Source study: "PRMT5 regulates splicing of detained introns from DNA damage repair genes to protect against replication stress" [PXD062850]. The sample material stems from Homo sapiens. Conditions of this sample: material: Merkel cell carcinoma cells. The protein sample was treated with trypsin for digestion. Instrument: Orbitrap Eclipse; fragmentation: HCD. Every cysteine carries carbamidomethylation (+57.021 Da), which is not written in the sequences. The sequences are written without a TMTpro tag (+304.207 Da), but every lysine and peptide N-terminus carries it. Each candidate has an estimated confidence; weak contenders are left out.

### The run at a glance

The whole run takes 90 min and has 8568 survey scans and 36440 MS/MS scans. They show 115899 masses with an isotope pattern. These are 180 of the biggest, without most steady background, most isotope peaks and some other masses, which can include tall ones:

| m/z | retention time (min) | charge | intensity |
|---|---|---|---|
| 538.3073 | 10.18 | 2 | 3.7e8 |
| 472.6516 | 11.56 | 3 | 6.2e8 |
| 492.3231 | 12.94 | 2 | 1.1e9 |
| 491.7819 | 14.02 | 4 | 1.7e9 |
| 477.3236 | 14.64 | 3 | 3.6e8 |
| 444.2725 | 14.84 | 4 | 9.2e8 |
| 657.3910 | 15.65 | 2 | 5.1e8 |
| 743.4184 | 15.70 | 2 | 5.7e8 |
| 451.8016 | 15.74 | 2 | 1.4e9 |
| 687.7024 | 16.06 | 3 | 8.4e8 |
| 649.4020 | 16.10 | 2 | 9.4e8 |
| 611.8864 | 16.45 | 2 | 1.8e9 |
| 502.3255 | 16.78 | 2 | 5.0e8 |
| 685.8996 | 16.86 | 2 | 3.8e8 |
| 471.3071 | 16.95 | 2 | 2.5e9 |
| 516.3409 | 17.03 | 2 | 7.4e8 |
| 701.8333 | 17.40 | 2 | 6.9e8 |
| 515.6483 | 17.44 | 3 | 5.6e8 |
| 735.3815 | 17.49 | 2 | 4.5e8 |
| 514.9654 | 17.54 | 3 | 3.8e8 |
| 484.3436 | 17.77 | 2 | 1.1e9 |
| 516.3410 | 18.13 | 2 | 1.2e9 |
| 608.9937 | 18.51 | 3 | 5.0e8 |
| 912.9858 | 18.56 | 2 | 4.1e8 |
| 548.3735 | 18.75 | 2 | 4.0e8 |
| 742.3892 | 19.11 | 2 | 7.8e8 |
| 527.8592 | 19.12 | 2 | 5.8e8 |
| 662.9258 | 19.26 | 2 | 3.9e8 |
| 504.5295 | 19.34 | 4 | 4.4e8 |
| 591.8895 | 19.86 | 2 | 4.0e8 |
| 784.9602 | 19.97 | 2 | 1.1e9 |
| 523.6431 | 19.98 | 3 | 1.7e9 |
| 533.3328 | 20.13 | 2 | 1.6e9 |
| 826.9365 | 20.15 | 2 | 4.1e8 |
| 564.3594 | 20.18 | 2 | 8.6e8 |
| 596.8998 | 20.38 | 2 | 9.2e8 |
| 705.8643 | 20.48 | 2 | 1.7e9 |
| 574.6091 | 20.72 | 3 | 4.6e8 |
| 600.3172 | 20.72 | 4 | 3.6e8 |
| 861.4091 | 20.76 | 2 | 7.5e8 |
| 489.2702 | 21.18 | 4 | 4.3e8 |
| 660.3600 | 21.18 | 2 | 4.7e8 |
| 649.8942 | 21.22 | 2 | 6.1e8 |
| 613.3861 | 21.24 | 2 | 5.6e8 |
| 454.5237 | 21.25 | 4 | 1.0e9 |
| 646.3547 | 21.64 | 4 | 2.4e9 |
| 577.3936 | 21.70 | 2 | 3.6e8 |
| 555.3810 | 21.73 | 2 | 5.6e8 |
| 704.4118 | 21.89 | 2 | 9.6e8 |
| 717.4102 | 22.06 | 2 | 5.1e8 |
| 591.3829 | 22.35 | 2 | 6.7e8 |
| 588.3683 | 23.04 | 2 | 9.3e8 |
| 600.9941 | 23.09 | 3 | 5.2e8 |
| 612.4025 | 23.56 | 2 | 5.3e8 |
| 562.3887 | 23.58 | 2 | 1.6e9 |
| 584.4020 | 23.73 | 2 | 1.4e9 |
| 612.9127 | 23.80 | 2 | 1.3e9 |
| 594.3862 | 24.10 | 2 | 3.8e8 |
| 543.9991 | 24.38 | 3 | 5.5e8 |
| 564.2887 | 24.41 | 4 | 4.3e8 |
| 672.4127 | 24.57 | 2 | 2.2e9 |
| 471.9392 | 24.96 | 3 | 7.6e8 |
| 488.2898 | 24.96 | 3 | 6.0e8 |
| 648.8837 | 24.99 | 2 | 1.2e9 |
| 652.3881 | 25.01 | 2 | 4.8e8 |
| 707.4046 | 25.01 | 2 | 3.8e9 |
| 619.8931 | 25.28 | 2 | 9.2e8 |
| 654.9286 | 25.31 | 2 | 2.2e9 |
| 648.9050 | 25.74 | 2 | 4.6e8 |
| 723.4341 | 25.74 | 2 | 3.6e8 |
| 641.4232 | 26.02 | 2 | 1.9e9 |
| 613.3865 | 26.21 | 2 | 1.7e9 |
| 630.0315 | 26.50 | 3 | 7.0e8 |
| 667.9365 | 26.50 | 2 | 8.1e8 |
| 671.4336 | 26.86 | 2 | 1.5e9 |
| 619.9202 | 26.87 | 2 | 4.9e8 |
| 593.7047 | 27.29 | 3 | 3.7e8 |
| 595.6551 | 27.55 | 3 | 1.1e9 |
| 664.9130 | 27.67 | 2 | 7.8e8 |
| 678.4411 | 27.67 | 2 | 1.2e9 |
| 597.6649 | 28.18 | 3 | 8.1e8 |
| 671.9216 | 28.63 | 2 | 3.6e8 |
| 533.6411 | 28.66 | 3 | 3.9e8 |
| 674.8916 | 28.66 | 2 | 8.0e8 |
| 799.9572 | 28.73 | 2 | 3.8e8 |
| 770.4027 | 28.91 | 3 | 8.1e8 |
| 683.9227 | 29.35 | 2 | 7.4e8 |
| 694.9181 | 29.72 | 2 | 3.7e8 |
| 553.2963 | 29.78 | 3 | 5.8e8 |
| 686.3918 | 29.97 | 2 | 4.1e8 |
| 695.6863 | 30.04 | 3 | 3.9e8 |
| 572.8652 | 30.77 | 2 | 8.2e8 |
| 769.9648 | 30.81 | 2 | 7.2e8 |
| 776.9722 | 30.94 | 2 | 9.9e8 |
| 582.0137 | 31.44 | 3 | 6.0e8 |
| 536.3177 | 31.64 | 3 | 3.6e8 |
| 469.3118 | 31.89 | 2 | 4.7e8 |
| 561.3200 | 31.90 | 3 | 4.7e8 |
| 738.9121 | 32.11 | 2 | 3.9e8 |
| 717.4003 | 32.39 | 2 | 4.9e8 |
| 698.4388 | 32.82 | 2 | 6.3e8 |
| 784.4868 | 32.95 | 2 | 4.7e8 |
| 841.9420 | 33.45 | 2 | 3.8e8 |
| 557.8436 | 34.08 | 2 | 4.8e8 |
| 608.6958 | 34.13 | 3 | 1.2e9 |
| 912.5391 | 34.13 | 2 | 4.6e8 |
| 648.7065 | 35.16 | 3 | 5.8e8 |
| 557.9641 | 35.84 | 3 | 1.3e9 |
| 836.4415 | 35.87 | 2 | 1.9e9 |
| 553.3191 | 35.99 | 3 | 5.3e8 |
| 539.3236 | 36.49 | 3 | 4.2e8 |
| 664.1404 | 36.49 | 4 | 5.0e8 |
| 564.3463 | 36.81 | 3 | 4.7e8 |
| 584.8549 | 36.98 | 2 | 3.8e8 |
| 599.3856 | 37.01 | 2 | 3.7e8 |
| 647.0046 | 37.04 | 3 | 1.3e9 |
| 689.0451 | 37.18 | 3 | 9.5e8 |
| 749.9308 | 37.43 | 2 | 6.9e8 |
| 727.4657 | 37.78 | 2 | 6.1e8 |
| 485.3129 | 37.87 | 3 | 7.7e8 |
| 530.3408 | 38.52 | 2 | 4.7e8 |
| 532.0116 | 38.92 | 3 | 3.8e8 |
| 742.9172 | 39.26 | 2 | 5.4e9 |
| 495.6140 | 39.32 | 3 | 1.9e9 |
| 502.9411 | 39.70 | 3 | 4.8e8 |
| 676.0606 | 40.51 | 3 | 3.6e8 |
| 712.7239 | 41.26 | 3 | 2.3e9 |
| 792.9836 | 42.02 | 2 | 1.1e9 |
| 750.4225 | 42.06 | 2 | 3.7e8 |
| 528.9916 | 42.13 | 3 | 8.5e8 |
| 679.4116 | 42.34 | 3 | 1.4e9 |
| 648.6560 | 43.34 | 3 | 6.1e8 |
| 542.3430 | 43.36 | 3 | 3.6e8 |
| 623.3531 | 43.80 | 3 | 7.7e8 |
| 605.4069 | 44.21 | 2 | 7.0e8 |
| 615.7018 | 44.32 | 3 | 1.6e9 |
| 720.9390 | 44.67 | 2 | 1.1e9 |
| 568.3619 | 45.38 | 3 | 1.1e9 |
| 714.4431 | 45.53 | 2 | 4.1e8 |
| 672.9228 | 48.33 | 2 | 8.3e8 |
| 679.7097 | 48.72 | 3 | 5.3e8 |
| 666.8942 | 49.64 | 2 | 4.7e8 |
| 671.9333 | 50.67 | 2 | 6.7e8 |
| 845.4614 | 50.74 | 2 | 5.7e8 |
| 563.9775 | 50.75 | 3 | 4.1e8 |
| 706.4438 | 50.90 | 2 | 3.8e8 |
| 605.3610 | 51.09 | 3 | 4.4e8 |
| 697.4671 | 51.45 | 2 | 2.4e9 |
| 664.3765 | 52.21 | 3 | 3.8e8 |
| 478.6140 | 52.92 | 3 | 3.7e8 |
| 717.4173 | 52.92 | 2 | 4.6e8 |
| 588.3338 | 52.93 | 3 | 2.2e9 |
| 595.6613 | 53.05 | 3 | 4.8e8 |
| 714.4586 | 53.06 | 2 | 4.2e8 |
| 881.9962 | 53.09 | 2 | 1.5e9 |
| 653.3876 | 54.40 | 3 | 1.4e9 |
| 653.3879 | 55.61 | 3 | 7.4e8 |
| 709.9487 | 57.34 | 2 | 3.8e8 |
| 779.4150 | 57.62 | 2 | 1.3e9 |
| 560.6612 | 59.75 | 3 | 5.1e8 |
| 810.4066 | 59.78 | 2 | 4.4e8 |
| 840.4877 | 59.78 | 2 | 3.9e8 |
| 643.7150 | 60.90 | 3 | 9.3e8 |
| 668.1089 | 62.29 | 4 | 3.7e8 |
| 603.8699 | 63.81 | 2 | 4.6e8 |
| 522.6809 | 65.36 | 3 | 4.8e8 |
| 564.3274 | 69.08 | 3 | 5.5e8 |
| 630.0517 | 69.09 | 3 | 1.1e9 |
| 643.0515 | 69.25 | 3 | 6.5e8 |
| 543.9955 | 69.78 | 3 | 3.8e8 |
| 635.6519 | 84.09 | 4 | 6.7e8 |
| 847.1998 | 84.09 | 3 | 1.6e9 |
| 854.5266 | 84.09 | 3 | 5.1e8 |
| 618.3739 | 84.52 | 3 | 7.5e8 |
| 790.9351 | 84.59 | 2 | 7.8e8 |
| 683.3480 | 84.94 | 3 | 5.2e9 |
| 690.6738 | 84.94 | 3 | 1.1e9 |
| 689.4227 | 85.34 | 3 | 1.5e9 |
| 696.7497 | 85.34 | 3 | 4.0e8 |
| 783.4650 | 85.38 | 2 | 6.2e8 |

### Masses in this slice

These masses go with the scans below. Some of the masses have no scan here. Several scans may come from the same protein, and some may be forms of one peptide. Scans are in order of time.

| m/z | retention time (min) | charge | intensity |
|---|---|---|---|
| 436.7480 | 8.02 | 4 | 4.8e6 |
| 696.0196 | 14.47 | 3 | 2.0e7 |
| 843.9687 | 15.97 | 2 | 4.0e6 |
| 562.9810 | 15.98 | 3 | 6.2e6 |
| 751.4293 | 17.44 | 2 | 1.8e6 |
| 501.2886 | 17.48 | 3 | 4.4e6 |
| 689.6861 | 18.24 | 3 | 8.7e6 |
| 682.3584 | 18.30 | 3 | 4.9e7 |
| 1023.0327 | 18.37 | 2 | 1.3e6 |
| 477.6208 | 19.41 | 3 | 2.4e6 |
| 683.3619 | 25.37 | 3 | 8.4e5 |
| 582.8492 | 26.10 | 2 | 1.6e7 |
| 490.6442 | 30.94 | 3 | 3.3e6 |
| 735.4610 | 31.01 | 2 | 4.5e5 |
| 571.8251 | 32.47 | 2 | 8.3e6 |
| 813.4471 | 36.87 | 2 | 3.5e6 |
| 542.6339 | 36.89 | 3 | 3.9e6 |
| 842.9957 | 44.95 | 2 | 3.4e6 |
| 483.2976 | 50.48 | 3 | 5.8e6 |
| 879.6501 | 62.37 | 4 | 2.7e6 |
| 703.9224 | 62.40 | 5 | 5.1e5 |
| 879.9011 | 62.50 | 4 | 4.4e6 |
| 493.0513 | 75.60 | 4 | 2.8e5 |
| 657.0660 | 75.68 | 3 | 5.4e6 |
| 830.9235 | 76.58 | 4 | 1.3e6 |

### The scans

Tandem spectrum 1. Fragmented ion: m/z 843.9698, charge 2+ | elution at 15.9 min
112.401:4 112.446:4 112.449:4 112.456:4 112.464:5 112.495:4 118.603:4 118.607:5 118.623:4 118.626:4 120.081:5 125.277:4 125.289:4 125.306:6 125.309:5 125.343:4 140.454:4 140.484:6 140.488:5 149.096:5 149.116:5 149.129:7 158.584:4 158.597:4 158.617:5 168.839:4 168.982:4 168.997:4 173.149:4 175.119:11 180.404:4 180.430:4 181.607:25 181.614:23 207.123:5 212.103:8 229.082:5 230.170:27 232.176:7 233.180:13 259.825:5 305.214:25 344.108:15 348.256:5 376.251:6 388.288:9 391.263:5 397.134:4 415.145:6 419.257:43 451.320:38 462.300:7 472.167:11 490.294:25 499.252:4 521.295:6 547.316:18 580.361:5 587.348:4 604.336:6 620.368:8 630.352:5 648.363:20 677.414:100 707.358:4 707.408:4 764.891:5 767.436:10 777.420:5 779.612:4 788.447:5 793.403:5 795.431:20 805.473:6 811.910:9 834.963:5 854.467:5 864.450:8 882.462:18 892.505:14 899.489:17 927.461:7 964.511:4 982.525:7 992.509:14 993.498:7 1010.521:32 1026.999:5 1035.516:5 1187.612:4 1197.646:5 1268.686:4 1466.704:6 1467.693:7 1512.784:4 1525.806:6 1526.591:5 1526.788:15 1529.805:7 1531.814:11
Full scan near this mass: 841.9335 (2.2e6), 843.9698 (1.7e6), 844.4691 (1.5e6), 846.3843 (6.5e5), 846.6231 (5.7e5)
Peptide matches:
1. NAGTFSQPEK (confidence 99%)
From: Mitotic checkpoint protein BUB3 (BUB3, O43684)
Peak annotations: 677.414 -> y3, 419.257 -> b1, 451.320 -> y1, 1010.521 -> b7, 490.294 -> b2, 305.214 -> tag ion, 795.431 -> b5, 648.363 -> b4, 547.316 -> b3, 882.462 -> b6, 992.509 -> b7-H2O, 892.505 -> y5, 767.436 -> a5, 620.368 -> a4, 864.450 -> b6-H2O, 993.498 -> b7-NH3, 982.525 -> a7, 462.300 -> a2, 805.473 -> y4, 777.420 -> b5-H2O, 788.447 -> y4-NH3, 1197.646 -> y8, 580.361 -> y2, 120.081 -> imm(F), 854.467 -> a6, 391.263 -> a1, 834.963 -> prec-H2O^2, 630.352 -> b4-H2O, 1268.686 -> y9

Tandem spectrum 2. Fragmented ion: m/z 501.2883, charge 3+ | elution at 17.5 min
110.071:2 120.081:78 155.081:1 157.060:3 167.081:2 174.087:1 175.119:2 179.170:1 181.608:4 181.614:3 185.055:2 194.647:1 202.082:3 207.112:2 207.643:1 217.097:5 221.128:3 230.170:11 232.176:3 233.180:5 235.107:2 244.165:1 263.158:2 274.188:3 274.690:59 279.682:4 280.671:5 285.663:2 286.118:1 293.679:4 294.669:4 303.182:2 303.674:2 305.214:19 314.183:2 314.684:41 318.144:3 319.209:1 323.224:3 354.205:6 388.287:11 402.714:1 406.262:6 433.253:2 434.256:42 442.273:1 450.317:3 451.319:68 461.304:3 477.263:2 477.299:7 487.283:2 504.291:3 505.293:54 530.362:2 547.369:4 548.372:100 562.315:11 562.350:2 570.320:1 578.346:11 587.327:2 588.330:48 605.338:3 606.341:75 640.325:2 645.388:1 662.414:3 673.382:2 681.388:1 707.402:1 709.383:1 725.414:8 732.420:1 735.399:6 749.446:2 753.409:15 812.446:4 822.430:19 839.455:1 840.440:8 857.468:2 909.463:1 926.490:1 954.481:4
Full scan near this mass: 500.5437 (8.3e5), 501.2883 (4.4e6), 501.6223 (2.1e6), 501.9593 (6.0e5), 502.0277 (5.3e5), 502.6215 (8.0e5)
Peptide matches:
1. EATFSNPK (confidence 99%)
From: Cold shock domain-containing protein E1 (CSDE1, O75534)
Peak annotations: 548.372 -> y2, 120.081 -> imm(F), 606.341 -> b3, 451.319 -> y1, 274.690 -> y2^2, 505.293 -> b2, 588.330 -> b3-H2O, 434.256 -> b1, 822.430 -> b5-H2O, 305.214 -> tag ion, 753.409 -> b4, 578.346 -> a3, 725.414 -> a4, 840.440 -> b5, 477.299 -> a2, 735.399 -> b4-H2O, 406.262 -> a1, 217.097 -> internal FS-H2O, 812.446 -> a5, 954.481 -> b6, 202.082 -> internal SN, 662.414 -> y3, 207.112 -> internal FS-CO, 749.446 -> y4, 235.107 -> internal FS, 530.362 -> y2-H2O, 487.283 -> b2-H2O, 174.087 -> internal SN-CO, 645.388 -> y3-NH3, 732.420 -> y4-NH3, 926.490 -> a6

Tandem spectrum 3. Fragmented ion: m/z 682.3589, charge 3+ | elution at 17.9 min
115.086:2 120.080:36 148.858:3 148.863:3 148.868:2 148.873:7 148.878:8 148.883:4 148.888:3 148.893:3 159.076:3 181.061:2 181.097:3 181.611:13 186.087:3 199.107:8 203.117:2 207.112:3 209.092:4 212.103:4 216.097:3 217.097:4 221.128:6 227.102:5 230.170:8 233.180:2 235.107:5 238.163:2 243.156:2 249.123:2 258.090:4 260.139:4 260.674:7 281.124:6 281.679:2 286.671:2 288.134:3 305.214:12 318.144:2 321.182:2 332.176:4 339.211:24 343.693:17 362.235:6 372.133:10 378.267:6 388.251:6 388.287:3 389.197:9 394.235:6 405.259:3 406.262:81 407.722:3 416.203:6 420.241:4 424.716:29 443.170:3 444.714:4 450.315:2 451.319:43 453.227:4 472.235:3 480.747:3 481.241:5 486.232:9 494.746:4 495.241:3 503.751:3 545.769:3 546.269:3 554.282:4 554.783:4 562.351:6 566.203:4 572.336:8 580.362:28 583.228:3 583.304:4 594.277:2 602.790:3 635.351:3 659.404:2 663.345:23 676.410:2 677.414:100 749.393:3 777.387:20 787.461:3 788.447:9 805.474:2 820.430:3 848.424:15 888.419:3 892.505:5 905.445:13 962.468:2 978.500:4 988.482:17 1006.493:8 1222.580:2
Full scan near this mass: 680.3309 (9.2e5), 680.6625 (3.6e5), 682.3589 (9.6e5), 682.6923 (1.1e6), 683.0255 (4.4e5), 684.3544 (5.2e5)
Against scan 1, the neutral mass is about 358.13 Da heavier. Shared peaks include scan 1's y1, y2, y3, y4 and y5. Shifted by that mass: scan 1's b1 to 777.387 (b4 here), b2 to 848.424 (b5 here), b3 to 905.445 (b6 here), b4 to 1006.493 (b7 here).
Peptide matches:
1. TPCNAGTFSQPEK (confidence 99%)
From: Mitotic checkpoint protein BUB3 (BUB3, O43684)
Peak annotations: 677.414 -> y3, 406.262 -> b1, 451.319 -> y1, 120.080 -> imm(F), 580.362 -> y2, 339.211 -> y3^2, 663.345 -> b3, 777.387 -> b4, 988.482 -> b7-H2O, 848.424 -> b5, 905.445 -> b6, 305.214 -> tag ion, 372.133 -> internal PCN, 788.447 -> y4-NH3, 1006.493 -> b7, 199.107 -> internal PE-CO, 378.267 -> a1, 562.351 -> y2-H2O, 394.235 -> y4-H2O^2, 221.128 -> internal TF-CO, 235.107 -> internal FS, 227.102 -> internal PE, 892.505 -> y5, 258.090 -> internal PC, 217.097 -> internal FS-H2O, 978.500 -> a7, 209.092 -> internal PE-H2O, 635.351 -> a3, 443.170 -> internal PCNA, 787.461 -> y4-H2O, 159.076 -> internal GT, 749.393 -> a4, 820.430 -> a5, 186.087 -> internal NA, 207.112 -> internal FS-CO, 216.097 -> internal SQ, 888.419 -> b6-NH3, 249.123 -> internal TF, 1222.580 -> b9-H2O, 805.474 -> y4, 281.679 -> y2-H2O^2, 659.404 -> y3-H2O

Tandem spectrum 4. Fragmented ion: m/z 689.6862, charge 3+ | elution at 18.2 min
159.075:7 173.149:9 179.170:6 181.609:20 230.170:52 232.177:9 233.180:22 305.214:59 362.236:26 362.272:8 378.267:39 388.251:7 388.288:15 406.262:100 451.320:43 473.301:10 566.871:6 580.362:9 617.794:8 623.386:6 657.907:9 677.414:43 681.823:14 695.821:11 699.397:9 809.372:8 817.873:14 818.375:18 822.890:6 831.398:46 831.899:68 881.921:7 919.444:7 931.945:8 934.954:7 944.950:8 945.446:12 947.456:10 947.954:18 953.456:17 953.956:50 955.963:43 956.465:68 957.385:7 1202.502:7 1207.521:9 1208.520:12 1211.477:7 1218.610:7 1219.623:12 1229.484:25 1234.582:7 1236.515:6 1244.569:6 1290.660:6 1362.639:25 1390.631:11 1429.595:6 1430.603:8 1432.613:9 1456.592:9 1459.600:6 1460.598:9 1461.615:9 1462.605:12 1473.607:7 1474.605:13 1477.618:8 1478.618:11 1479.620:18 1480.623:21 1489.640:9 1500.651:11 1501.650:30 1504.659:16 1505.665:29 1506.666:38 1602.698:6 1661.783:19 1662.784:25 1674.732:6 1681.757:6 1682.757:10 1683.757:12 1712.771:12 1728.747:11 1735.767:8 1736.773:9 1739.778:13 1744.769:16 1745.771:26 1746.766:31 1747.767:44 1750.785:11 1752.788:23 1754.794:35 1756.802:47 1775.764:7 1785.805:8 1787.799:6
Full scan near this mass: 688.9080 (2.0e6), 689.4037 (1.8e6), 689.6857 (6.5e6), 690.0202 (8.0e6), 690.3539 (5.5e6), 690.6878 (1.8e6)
Peptide matches: not identified

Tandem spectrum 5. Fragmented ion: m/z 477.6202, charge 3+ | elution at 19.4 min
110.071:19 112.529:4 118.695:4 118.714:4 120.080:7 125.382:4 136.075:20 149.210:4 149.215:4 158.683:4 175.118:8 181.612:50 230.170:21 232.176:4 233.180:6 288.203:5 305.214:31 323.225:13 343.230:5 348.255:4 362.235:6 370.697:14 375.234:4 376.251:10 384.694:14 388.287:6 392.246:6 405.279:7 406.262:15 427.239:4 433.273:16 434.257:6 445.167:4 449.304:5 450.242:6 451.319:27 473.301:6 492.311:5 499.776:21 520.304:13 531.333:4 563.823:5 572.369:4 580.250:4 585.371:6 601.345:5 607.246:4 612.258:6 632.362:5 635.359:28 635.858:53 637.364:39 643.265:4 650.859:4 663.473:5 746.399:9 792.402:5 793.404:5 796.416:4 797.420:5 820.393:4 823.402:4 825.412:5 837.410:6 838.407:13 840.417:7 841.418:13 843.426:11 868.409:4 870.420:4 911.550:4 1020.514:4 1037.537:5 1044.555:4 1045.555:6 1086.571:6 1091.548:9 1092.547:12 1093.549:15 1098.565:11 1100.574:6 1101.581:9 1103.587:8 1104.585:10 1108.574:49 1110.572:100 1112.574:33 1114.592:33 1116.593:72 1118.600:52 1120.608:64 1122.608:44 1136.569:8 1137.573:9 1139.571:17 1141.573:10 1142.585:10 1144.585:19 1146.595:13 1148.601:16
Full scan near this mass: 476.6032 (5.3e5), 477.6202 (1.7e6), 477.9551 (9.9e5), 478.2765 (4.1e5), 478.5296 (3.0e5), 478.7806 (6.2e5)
Peptide matches: not identified

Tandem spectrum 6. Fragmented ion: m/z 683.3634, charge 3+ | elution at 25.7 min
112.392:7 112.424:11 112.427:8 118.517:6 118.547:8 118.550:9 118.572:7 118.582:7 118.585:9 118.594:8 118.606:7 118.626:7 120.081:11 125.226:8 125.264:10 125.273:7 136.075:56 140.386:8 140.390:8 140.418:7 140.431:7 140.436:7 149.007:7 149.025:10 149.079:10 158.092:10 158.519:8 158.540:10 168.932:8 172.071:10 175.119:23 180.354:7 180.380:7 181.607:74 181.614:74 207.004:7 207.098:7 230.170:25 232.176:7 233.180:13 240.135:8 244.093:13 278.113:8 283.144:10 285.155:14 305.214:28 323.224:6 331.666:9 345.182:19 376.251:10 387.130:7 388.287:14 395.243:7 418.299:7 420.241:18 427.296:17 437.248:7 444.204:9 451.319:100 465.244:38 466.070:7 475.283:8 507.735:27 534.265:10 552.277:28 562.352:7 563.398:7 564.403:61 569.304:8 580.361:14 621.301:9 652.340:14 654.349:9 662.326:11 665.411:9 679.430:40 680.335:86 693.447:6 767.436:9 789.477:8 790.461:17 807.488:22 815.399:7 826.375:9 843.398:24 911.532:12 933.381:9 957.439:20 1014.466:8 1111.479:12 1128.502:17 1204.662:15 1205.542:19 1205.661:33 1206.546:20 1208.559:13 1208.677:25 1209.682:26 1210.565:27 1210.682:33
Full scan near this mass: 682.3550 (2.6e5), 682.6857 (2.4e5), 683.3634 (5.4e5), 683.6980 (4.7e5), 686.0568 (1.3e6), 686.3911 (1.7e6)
Peptide matches:
1. CSQYNGNLQDLK (confidence 99%)
From: Cold shock domain-containing protein E1 (CSDE1, O75534)
Peak annotations: 451.319 -> y1, 680.335 -> b3, 564.403 -> y2, 136.075 -> imm(Y), 679.430 -> y3, 465.244 -> b1, 552.277 -> b2, 305.214 -> tag ion, 843.398 -> b4, 807.488 -> y4, 957.439 -> b5, 1128.502 -> b7, 790.461 -> y4-NH3, 285.155 -> internal GNL, 652.340 -> a3, 1111.479 -> b7-NH3, 662.326 -> b3-H2O, 534.265 -> b2-H2O, 826.375 -> b4-NH3, 789.477 -> y4-H2O, 1014.466 -> b6, 395.243 -> y4-H2O^2, 815.399 -> a4, 437.248 -> a1

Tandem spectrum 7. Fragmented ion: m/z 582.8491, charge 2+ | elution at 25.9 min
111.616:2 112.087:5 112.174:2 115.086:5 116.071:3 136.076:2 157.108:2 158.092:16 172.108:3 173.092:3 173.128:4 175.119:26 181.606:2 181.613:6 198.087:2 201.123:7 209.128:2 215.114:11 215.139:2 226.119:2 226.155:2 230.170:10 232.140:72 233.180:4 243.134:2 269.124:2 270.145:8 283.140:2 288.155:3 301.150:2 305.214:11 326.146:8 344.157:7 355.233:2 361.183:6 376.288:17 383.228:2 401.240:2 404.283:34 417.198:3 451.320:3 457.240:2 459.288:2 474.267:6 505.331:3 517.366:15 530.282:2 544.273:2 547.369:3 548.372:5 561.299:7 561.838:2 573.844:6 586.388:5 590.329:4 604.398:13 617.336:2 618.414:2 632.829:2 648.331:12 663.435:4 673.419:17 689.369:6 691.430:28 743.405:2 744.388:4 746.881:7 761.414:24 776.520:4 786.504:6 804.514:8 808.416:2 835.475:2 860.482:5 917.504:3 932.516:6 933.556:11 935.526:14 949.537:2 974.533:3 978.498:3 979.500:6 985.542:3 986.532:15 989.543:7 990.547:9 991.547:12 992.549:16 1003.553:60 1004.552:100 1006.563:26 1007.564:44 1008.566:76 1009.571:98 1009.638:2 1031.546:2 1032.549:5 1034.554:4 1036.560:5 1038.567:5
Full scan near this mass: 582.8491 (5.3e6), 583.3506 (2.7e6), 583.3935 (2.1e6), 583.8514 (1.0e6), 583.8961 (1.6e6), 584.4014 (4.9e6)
Peptide matches:
1. VLSSIEGR (confidence 99%)
From: Mitotic checkpoint protein BUB3 (BUB3, O43684)
Peak annotations: 232.140 -> y2, 404.283 -> b1, 691.430 -> b4, 175.119 -> y1, 761.414 -> y7, 673.419 -> b4-H2O, 376.288 -> a1, 158.092 -> y1-NH3, 517.366 -> b2, 604.398 -> b3, 648.331 -> y6, 933.556 -> b6, 305.214 -> tag ion, 215.114 -> y2-NH3, 804.514 -> b5, 270.145 -> internal LSS-H2O, 561.299 -> y5, 344.157 -> y3-NH3, 573.844 -> prec-H2O^2, 786.504 -> b5-H2O, 361.183 -> y3, 474.267 -> y4, 586.388 -> b3-H2O, 112.087 -> imm(R-NH3), 776.520 -> a5, 663.435 -> a4, 744.388 -> y7-NH3, 288.155 -> internal LSS, 417.198 -> internal SSIE, 457.240 -> y4-NH3, 743.405 -> y7-H2O, 157.108 -> y1-H2O, 544.273 -> y5-NH3, 401.240 -> internal LSSI

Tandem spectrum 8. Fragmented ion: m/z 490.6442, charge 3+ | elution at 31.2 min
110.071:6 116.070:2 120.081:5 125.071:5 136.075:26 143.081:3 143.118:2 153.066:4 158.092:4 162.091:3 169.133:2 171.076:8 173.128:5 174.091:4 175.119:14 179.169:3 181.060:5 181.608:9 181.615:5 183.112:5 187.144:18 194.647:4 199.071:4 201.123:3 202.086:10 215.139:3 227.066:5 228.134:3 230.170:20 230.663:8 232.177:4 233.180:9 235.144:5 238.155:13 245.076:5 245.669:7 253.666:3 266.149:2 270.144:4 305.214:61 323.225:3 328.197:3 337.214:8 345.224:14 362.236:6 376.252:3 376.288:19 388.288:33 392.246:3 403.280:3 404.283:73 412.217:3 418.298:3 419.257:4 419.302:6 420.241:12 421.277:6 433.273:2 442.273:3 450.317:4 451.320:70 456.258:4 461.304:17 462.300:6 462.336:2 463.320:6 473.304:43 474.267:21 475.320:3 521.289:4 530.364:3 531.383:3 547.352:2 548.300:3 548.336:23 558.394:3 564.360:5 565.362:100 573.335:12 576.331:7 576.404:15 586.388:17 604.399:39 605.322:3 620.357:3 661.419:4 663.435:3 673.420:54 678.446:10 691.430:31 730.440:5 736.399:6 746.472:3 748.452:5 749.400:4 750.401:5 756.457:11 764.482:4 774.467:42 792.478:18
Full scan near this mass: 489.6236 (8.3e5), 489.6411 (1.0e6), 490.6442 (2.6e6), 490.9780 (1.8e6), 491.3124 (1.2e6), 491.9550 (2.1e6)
Peptide matches:
1. VSISTLNK (confidence 99%)
From: Neuronal growth regulator 1 (NEGR1, Q7Z3B1)
Peak annotations: 565.362 -> y2, 404.283 -> b1, 451.320 -> y1, 305.214 -> tag ion, 673.420 -> b4-H2O, 473.304 -> b2-H2O, 774.467 -> b5-H2O, 604.399 -> b3, 691.430 -> b4, 548.336 -> y2-NH3, 376.288 -> a1, 187.144 -> internal TL-CO, 792.478 -> b5, 586.388 -> b3-H2O, 576.404 -> a3, 678.446 -> y3, 463.320 -> a2, 183.112 -> internal SI-H2O, 173.128 -> internal SI-CO, 764.482 -> a5, 661.419 -> y3-NH3, 663.435 -> a4, 215.139 -> internal TL, 201.123 -> internal SI, 228.134 -> internal LN, 547.352 -> y2-H2O

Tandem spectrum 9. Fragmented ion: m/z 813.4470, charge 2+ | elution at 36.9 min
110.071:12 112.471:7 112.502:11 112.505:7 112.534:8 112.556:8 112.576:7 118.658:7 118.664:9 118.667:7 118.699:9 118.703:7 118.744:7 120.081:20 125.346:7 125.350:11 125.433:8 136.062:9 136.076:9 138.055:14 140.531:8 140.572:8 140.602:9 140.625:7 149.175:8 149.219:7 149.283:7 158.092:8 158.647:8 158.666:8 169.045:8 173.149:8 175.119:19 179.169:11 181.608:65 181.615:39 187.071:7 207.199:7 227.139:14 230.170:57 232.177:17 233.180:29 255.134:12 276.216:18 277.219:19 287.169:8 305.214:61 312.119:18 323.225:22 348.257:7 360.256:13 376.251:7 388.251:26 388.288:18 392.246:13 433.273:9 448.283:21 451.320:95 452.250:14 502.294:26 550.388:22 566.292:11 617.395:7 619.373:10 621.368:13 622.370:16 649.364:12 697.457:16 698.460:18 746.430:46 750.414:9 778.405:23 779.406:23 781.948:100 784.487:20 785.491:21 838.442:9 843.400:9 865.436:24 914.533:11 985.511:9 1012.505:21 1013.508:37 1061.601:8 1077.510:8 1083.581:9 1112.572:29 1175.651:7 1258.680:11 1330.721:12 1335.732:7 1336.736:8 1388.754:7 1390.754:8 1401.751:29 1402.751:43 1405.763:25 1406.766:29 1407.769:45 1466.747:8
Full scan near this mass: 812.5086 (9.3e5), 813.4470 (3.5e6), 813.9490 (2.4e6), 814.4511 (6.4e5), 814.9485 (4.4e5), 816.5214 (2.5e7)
Peptide matches:
1. M(ox)NFESFVK (confidence 90%)
From: DNA mismatch repair protein Msh2 (MSH2, P43246)
Peak annotations: 451.320 -> y1, 305.214 -> tag ion, 502.294 -> b2-CH4SO, 865.436 -> b5-CH4SO, 779.406 -> b4-CH4SO M+1, 778.405 -> b4-CH4SO, 550.388 -> y2, 1012.505 -> b6-CH4SO, 120.081 -> imm(F), 784.487 -> y4, 697.457 -> y3, 452.250 -> b1, 649.364 -> b3-CH4SO, 566.292 -> b2

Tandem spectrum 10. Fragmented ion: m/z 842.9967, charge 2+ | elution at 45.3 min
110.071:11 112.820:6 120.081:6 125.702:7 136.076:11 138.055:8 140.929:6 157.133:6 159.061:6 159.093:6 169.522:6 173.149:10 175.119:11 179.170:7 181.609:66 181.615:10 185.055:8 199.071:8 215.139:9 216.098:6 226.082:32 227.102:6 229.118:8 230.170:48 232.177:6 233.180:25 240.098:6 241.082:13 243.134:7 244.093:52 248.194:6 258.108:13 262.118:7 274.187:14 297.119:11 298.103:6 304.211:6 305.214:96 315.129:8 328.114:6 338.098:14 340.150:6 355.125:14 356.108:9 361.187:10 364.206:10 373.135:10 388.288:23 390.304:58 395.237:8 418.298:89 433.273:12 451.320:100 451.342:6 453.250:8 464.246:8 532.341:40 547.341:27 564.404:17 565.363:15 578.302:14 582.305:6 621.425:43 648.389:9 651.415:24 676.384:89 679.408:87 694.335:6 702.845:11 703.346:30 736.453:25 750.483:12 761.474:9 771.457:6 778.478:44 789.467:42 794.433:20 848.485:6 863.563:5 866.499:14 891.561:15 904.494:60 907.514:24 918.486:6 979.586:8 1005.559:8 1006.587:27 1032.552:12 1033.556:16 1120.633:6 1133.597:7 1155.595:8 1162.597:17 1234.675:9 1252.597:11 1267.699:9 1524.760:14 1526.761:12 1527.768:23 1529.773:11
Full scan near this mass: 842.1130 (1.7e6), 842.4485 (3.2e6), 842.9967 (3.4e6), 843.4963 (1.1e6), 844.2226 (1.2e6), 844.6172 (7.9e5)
Peptide matches:
1. INFVIDNNK (confidence 99%)
From: Cold shock domain-containing protein E1 (CSDE1, O75534)
Peak annotations: 451.320 -> y1, 305.214 -> tag ion, 418.298 -> b1, 679.408 -> b3, 390.304 -> a1, 778.478 -> b4, 532.341 -> b2, 1006.587 -> b6, 907.514 -> y5, 651.415 -> a3, 794.433 -> y4, 891.561 -> b5, 565.363 -> y2, 750.483 -> a4, 361.187 -> internal NFV, 1234.675 -> b8, 1267.699 -> y8, 1120.633 -> b7, 120.081 -> imm(F), 863.563 -> a5

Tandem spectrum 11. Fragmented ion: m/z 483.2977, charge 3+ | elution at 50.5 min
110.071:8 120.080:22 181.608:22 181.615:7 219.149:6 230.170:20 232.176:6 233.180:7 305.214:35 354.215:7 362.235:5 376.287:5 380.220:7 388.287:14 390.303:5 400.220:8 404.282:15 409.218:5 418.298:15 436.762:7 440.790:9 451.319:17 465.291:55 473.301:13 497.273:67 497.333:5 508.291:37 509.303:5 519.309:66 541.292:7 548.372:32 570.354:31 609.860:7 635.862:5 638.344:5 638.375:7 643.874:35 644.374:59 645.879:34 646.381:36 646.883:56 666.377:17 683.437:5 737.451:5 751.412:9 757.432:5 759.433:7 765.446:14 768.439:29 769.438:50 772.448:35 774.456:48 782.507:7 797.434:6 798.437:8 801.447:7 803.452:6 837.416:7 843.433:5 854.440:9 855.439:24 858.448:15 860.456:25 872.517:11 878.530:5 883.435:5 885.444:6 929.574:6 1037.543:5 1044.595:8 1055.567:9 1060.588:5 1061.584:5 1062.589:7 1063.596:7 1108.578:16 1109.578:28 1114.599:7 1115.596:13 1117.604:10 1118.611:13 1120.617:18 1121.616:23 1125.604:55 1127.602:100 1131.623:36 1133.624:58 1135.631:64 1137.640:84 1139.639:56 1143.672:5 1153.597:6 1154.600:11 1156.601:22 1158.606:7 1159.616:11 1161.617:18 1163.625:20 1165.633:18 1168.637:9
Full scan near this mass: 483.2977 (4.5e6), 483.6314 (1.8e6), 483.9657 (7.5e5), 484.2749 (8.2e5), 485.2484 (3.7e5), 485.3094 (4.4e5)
Peptide matches: not identified

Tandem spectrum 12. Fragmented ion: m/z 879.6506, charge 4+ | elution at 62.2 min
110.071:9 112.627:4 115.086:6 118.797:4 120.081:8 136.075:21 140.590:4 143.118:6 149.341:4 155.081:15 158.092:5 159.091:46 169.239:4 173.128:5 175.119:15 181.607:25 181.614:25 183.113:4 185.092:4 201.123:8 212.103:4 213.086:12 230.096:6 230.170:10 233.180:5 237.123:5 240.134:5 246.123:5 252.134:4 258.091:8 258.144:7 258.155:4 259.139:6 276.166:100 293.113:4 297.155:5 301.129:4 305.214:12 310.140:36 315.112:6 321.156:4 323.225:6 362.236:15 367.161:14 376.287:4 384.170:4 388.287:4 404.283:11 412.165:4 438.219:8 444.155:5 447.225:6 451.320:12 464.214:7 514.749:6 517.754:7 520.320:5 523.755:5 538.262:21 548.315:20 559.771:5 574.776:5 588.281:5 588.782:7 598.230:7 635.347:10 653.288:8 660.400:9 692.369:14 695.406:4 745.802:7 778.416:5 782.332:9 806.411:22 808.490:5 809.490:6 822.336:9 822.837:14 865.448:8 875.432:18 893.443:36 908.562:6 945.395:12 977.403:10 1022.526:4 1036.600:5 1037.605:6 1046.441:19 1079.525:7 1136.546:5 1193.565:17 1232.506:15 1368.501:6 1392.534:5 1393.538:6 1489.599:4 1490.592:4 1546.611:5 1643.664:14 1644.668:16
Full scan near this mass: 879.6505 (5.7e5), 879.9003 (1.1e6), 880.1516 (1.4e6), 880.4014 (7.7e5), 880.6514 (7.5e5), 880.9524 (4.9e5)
Peptide matches:
1. GWSGNSWGGISLGPPDPGPCGETYEDFDTR (confidence 99%)
From: Small ribosomal subunit protein uS5m (MRPS5, P82675)
Peak annotations: 276.166 -> y2, 159.091 -> imm(W), 310.140 -> internal PPD, 893.443 -> b6, 806.411 -> b5, 136.075 -> imm(Y), 538.262 -> y4, 548.315 -> b2, 1046.441 -> y8, 875.432 -> b6-H2O, 1193.565 -> b9, 1644.668 -> y14 M+1, 155.081 -> internal GP, 1232.506 -> y10, 362.236 -> b1, 175.119 -> y1, 692.369 -> b4, 822.837 -> y14^2 M+1, 1643.664 -> y14, 367.161 -> internal GPPD, 945.395 -> y7, 305.214 -> tag ion, 213.086 -> internal PD, 635.347 -> b3, 782.332 -> y6, 822.336 -> y14^2, 865.448 -> a6, 120.081 -> imm(F), 653.288 -> y5, 258.091 -> internal PC, 201.123 -> internal IS, 598.230 -> internal PGPCGE, 1079.525 -> b7, 464.214 -> internal PPDPG, 258.144 -> internal GIS, 1393.538 -> y11 M+1, 230.096 -> internal PC-CO, 315.112 -> internal GPC, 259.139 -> y2-NH3, 520.320 -> a2, 173.128 -> internal IS-CO, 1392.534 -> y11, 444.155 -> internal PCGE, 778.416 -> a5, 1546.611 -> y13, 1136.546 -> b8, 158.092 -> y1-NH3, 240.134 -> internal GIS-H2O, 412.165 -> internal PGPC, 1490.592 -> y12 M+1, 1489.599 -> y12, 301.129 -> internal WGG, 252.134 -> internal GPP, 258.155 -> y2-H2O, 185.092 -> internal PD-CO, 293.113 -> internal YE, 183.113 -> internal IS-H2O

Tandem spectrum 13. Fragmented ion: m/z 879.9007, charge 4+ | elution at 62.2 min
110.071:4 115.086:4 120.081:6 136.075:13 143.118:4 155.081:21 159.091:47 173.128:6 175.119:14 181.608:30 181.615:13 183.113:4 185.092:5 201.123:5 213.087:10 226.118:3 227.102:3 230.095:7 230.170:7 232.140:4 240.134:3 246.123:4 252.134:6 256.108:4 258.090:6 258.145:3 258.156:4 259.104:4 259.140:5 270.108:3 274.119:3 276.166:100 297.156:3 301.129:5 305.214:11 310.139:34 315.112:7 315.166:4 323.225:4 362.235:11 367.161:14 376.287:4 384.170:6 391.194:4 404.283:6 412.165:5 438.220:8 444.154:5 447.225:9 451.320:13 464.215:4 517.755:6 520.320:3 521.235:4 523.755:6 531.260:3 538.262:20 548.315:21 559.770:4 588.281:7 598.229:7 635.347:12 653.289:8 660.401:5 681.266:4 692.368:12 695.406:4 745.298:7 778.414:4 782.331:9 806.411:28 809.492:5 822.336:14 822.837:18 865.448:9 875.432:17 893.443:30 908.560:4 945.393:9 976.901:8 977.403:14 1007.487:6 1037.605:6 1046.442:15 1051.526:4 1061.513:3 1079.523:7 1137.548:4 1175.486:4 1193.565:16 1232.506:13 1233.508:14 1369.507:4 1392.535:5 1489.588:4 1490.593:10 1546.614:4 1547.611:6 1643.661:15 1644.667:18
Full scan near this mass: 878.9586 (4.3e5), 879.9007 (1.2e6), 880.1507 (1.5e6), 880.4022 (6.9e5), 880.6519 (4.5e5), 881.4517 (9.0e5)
Peptide matches:
1. GWSGNSWGGISLGPPDPGPCGETYEDFDTR isolated at M+1 (confidence 99%)
From: Small ribosomal subunit protein uS5m (MRPS5, P82675)
Peak annotations: 276.166 -> y2, 159.091 -> imm(W), 310.139 -> internal PPD, 893.443 -> b6, 806.411 -> b5, 155.081 -> internal GP, 548.315 -> b2, 538.262 -> y4, 822.837 -> y14^2 M+1, 1644.667 -> y14 M+1, 875.432 -> b6-H2O, 1193.565 -> b9, 1046.442 -> y8, 1643.661 -> y14, 822.336 -> y14^2, 175.119 -> y1, 367.161 -> internal GPPD, 977.403 -> y17^2 M+1, 1233.508 -> y10 M+1, 1232.506 -> y10, 136.075 -> imm(Y), 635.347 -> b3, 692.368 -> b4, 362.235 -> b1, 305.214 -> tag ion, 1490.593 -> y12 M+1, 213.087 -> internal PD, 782.331 -> y6, 945.393 -> y7, 865.448 -> a6, 653.289 -> y5, 976.901 -> y17^2, 745.298 -> y12^2, 1079.523 -> b7, 598.229 -> internal PGPCGE, 315.112 -> internal GPC, 230.095 -> internal PC-CO, 1547.611 -> y13 M+1, 173.128 -> internal IS-CO, 252.134 -> internal GPP, 258.090 -> internal PC, 120.081 -> imm(F), 1392.535 -> y11, 259.140 -> y2-NH3, 444.154 -> internal PCGE, 201.123 -> internal IS, 301.129 -> internal WGG, 412.165 -> internal PGPC, 185.092 -> internal PD-CO, 464.215 -> internal PPDPG, 183.113 -> internal IS-H2O, 778.414 -> a5, 1489.588 -> y12, 259.104 -> internal SGN, 1546.614 -> y13, 315.166 -> internal GGIS, 1051.526 -> a7, 521.235 -> y4-NH3, 258.156 -> y2-H2O, 246.123 -> internal WS-CO, 1175.486 -> y9, 391.194 -> y3, 256.108 -> internal WS-H2O, 1061.513 -> b7-H2O, 270.108 -> internal DPG, 240.134 -> internal GIS-H2O, 258.145 -> internal GIS, 520.320 -> a2, 274.119 -> internal WS

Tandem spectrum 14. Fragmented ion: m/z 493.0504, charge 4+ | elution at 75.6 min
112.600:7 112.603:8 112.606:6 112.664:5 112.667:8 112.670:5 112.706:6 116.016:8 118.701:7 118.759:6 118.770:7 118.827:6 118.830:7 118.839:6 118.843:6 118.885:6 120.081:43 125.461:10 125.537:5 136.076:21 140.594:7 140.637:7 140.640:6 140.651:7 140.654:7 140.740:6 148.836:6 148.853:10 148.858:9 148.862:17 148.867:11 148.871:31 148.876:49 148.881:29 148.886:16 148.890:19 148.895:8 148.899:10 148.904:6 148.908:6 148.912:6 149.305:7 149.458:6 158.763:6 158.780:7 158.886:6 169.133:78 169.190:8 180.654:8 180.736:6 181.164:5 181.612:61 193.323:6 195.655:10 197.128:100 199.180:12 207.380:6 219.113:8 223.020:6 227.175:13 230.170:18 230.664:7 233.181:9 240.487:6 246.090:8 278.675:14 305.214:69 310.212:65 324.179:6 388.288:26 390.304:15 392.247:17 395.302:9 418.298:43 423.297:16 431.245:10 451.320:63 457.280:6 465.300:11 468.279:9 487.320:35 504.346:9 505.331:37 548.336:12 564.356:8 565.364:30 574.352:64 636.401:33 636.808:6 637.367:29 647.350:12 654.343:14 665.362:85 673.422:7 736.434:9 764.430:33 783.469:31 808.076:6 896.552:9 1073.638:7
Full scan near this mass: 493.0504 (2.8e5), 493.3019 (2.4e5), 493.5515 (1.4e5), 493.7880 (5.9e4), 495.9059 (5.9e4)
Peptide matches:
1. LSCVPVLIFANK (confidence 99%)
From: ADP-ribosylation factor-like protein 3 (ARL3, P36405)
Peak annotations: 665.362 -> b3, 305.214 -> tag ion, 310.212 -> internal PVL, 451.320 -> y1, 120.081 -> imm(F), 418.298 -> b1, 505.331 -> b2, 487.320 -> b2-H2O, 764.430 -> b4, 636.401 -> y3, 783.469 -> y4, 565.364 -> y2, 637.367 -> a3, 423.297 -> internal PVLI, 390.304 -> a1, 548.336 -> y2-NH3, 647.350 -> b3-H2O, 896.552 -> y5, 736.434 -> a4, 1073.638 -> b7

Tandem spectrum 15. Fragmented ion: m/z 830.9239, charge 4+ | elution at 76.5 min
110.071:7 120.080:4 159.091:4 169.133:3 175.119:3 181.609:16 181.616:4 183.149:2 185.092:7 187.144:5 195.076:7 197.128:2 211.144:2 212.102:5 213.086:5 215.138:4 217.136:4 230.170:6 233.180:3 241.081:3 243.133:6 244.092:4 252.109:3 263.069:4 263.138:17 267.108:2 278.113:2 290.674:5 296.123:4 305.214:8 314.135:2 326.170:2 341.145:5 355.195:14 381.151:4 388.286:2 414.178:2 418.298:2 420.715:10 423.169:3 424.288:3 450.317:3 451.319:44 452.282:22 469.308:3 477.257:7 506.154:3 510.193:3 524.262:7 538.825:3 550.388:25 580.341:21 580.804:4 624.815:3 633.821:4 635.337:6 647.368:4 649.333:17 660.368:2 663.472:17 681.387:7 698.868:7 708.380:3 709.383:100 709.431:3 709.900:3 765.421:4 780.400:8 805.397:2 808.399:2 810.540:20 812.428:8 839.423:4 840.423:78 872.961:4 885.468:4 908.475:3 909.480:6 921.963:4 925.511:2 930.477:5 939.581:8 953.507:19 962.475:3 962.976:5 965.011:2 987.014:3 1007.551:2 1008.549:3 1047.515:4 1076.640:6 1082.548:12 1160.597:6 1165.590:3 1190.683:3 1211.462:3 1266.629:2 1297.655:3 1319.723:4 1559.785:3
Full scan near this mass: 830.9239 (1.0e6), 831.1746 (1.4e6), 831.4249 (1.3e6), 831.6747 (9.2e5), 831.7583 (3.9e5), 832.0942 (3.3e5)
Peptide matches:
1. FQEMIETTLDM(ox)DQVENHEFLVK (confidence 99%)
From: DNA mismatch repair protein Msh2 (MSH2, P43246)
Peak annotations: 709.383 -> b3, 840.423 -> b4, 451.319 -> y1, 550.388 -> y2, 452.282 -> b1, 580.341 -> b2, 810.540 -> y4, 953.507 -> b5, 663.472 -> y3, 1082.548 -> b6, 939.581 -> y5, 305.214 -> tag ion, 812.428 -> a4, 110.071 -> imm(H), 681.387 -> a3, 1076.640 -> y6, 243.133 -> internal IE, 962.976 -> y13^2 M+1, 930.477 -> y13-CH4SO^2, 187.144 -> internal TL-CO, 215.138 -> internal TL, 381.151 -> internal ENH, 120.080 -> imm(F), 263.069 -> internal DM(ox), 765.421 -> y10-NH3^2, 244.092 -> internal DQ, 1319.723 -> y8, 506.154 -> internal DM(ox)DQ, 252.109 -> internal NH, 709.900 -> y9^2, 1165.590 -> b7-H2O, 962.475 -> y13^2, 424.288 -> a1, 538.825 -> y6^2, 510.193 -> internal ENHE, 1190.683 -> y7, 267.108 -> internal HE, 414.178 -> internal HEF, 925.511 -> a5, 197.128 -> internal TL-H2O, 660.368 -> y8^2, 1266.629 -> b8-H2O

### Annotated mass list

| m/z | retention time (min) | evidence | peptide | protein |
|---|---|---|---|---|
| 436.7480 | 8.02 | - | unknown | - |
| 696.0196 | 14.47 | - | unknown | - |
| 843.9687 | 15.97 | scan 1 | NAGTFSQPEK | BUB3 |
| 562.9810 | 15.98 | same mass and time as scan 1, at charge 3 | NAGTFSQPEK | BUB3 |
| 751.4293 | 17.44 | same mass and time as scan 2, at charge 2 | EATFSNPK | CSDE1 |
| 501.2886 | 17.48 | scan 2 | EATFSNPK | CSDE1 |
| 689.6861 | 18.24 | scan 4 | unknown | - |
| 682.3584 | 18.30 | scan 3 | TPCNAGTFSQPEK | BUB3 |
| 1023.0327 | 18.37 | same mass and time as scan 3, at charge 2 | TPCNAGTFSQPEK | BUB3 |
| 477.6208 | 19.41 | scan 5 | unknown | - |
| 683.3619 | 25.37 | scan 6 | CSQYNGNLQDLK | CSDE1 |
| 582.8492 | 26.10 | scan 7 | VLSSIEGR | BUB3 |
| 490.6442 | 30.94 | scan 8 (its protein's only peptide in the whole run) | VSISTLNK | NEGR1 (rests on one peptide) |
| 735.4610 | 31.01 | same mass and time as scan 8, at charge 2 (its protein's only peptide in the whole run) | VSISTLNK | NEGR1 (rests on one peptide) |
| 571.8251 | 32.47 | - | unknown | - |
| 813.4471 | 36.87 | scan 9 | M(ox)NFESFVK | MSH2 |
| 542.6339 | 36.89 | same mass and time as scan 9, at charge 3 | M(ox)NFESFVK | MSH2 |
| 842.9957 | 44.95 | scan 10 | INFVIDNNK | CSDE1 |
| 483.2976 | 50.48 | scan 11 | unknown | - |
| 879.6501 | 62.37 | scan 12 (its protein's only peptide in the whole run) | GWSGNSWGGISLGPPDPGPCGETYEDFDTR | MRPS5 (rests on one peptide) |
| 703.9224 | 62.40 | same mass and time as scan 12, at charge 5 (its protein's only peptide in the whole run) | GWSGNSWGGISLGPPDPGPCGETYEDFDTR | MRPS5 (rests on one peptide) |
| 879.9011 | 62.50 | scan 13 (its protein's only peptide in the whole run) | GWSGNSWGGISLGPPDPGPCGETYEDFDTR isolated at M+1 | MRPS5 (rests on one peptide) |
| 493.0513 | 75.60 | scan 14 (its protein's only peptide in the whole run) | LSCVPVLIFANK | ARL3 (rests on one peptide) |
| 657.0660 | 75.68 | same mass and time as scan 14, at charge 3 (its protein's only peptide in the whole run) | LSCVPVLIFANK | ARL3 (rests on one peptide) |
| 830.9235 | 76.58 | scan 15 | FQEMIETTLDM(ox)DQVENHEFLVK | MSH2 |

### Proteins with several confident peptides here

- Scans 1, 3 and 7: 3 peptides of Mitotic checkpoint protein BUB3 (BUB3, O43684). These scans cover residues 127-139 and 195-202 of its 328 residues.
- Scans 2, 6 and 10: 3 peptides of Cold shock domain-containing protein E1 (CSDE1, O75534). These scans cover residues 53-64, 158-166 and 435-442 of its 798 residues.
- Scans 9 and 15: 2 peptides of DNA mismatch repair protein Msh2 (MSH2, P43246). These scans cover residues 83-90 and 450-471 of its 934 residues.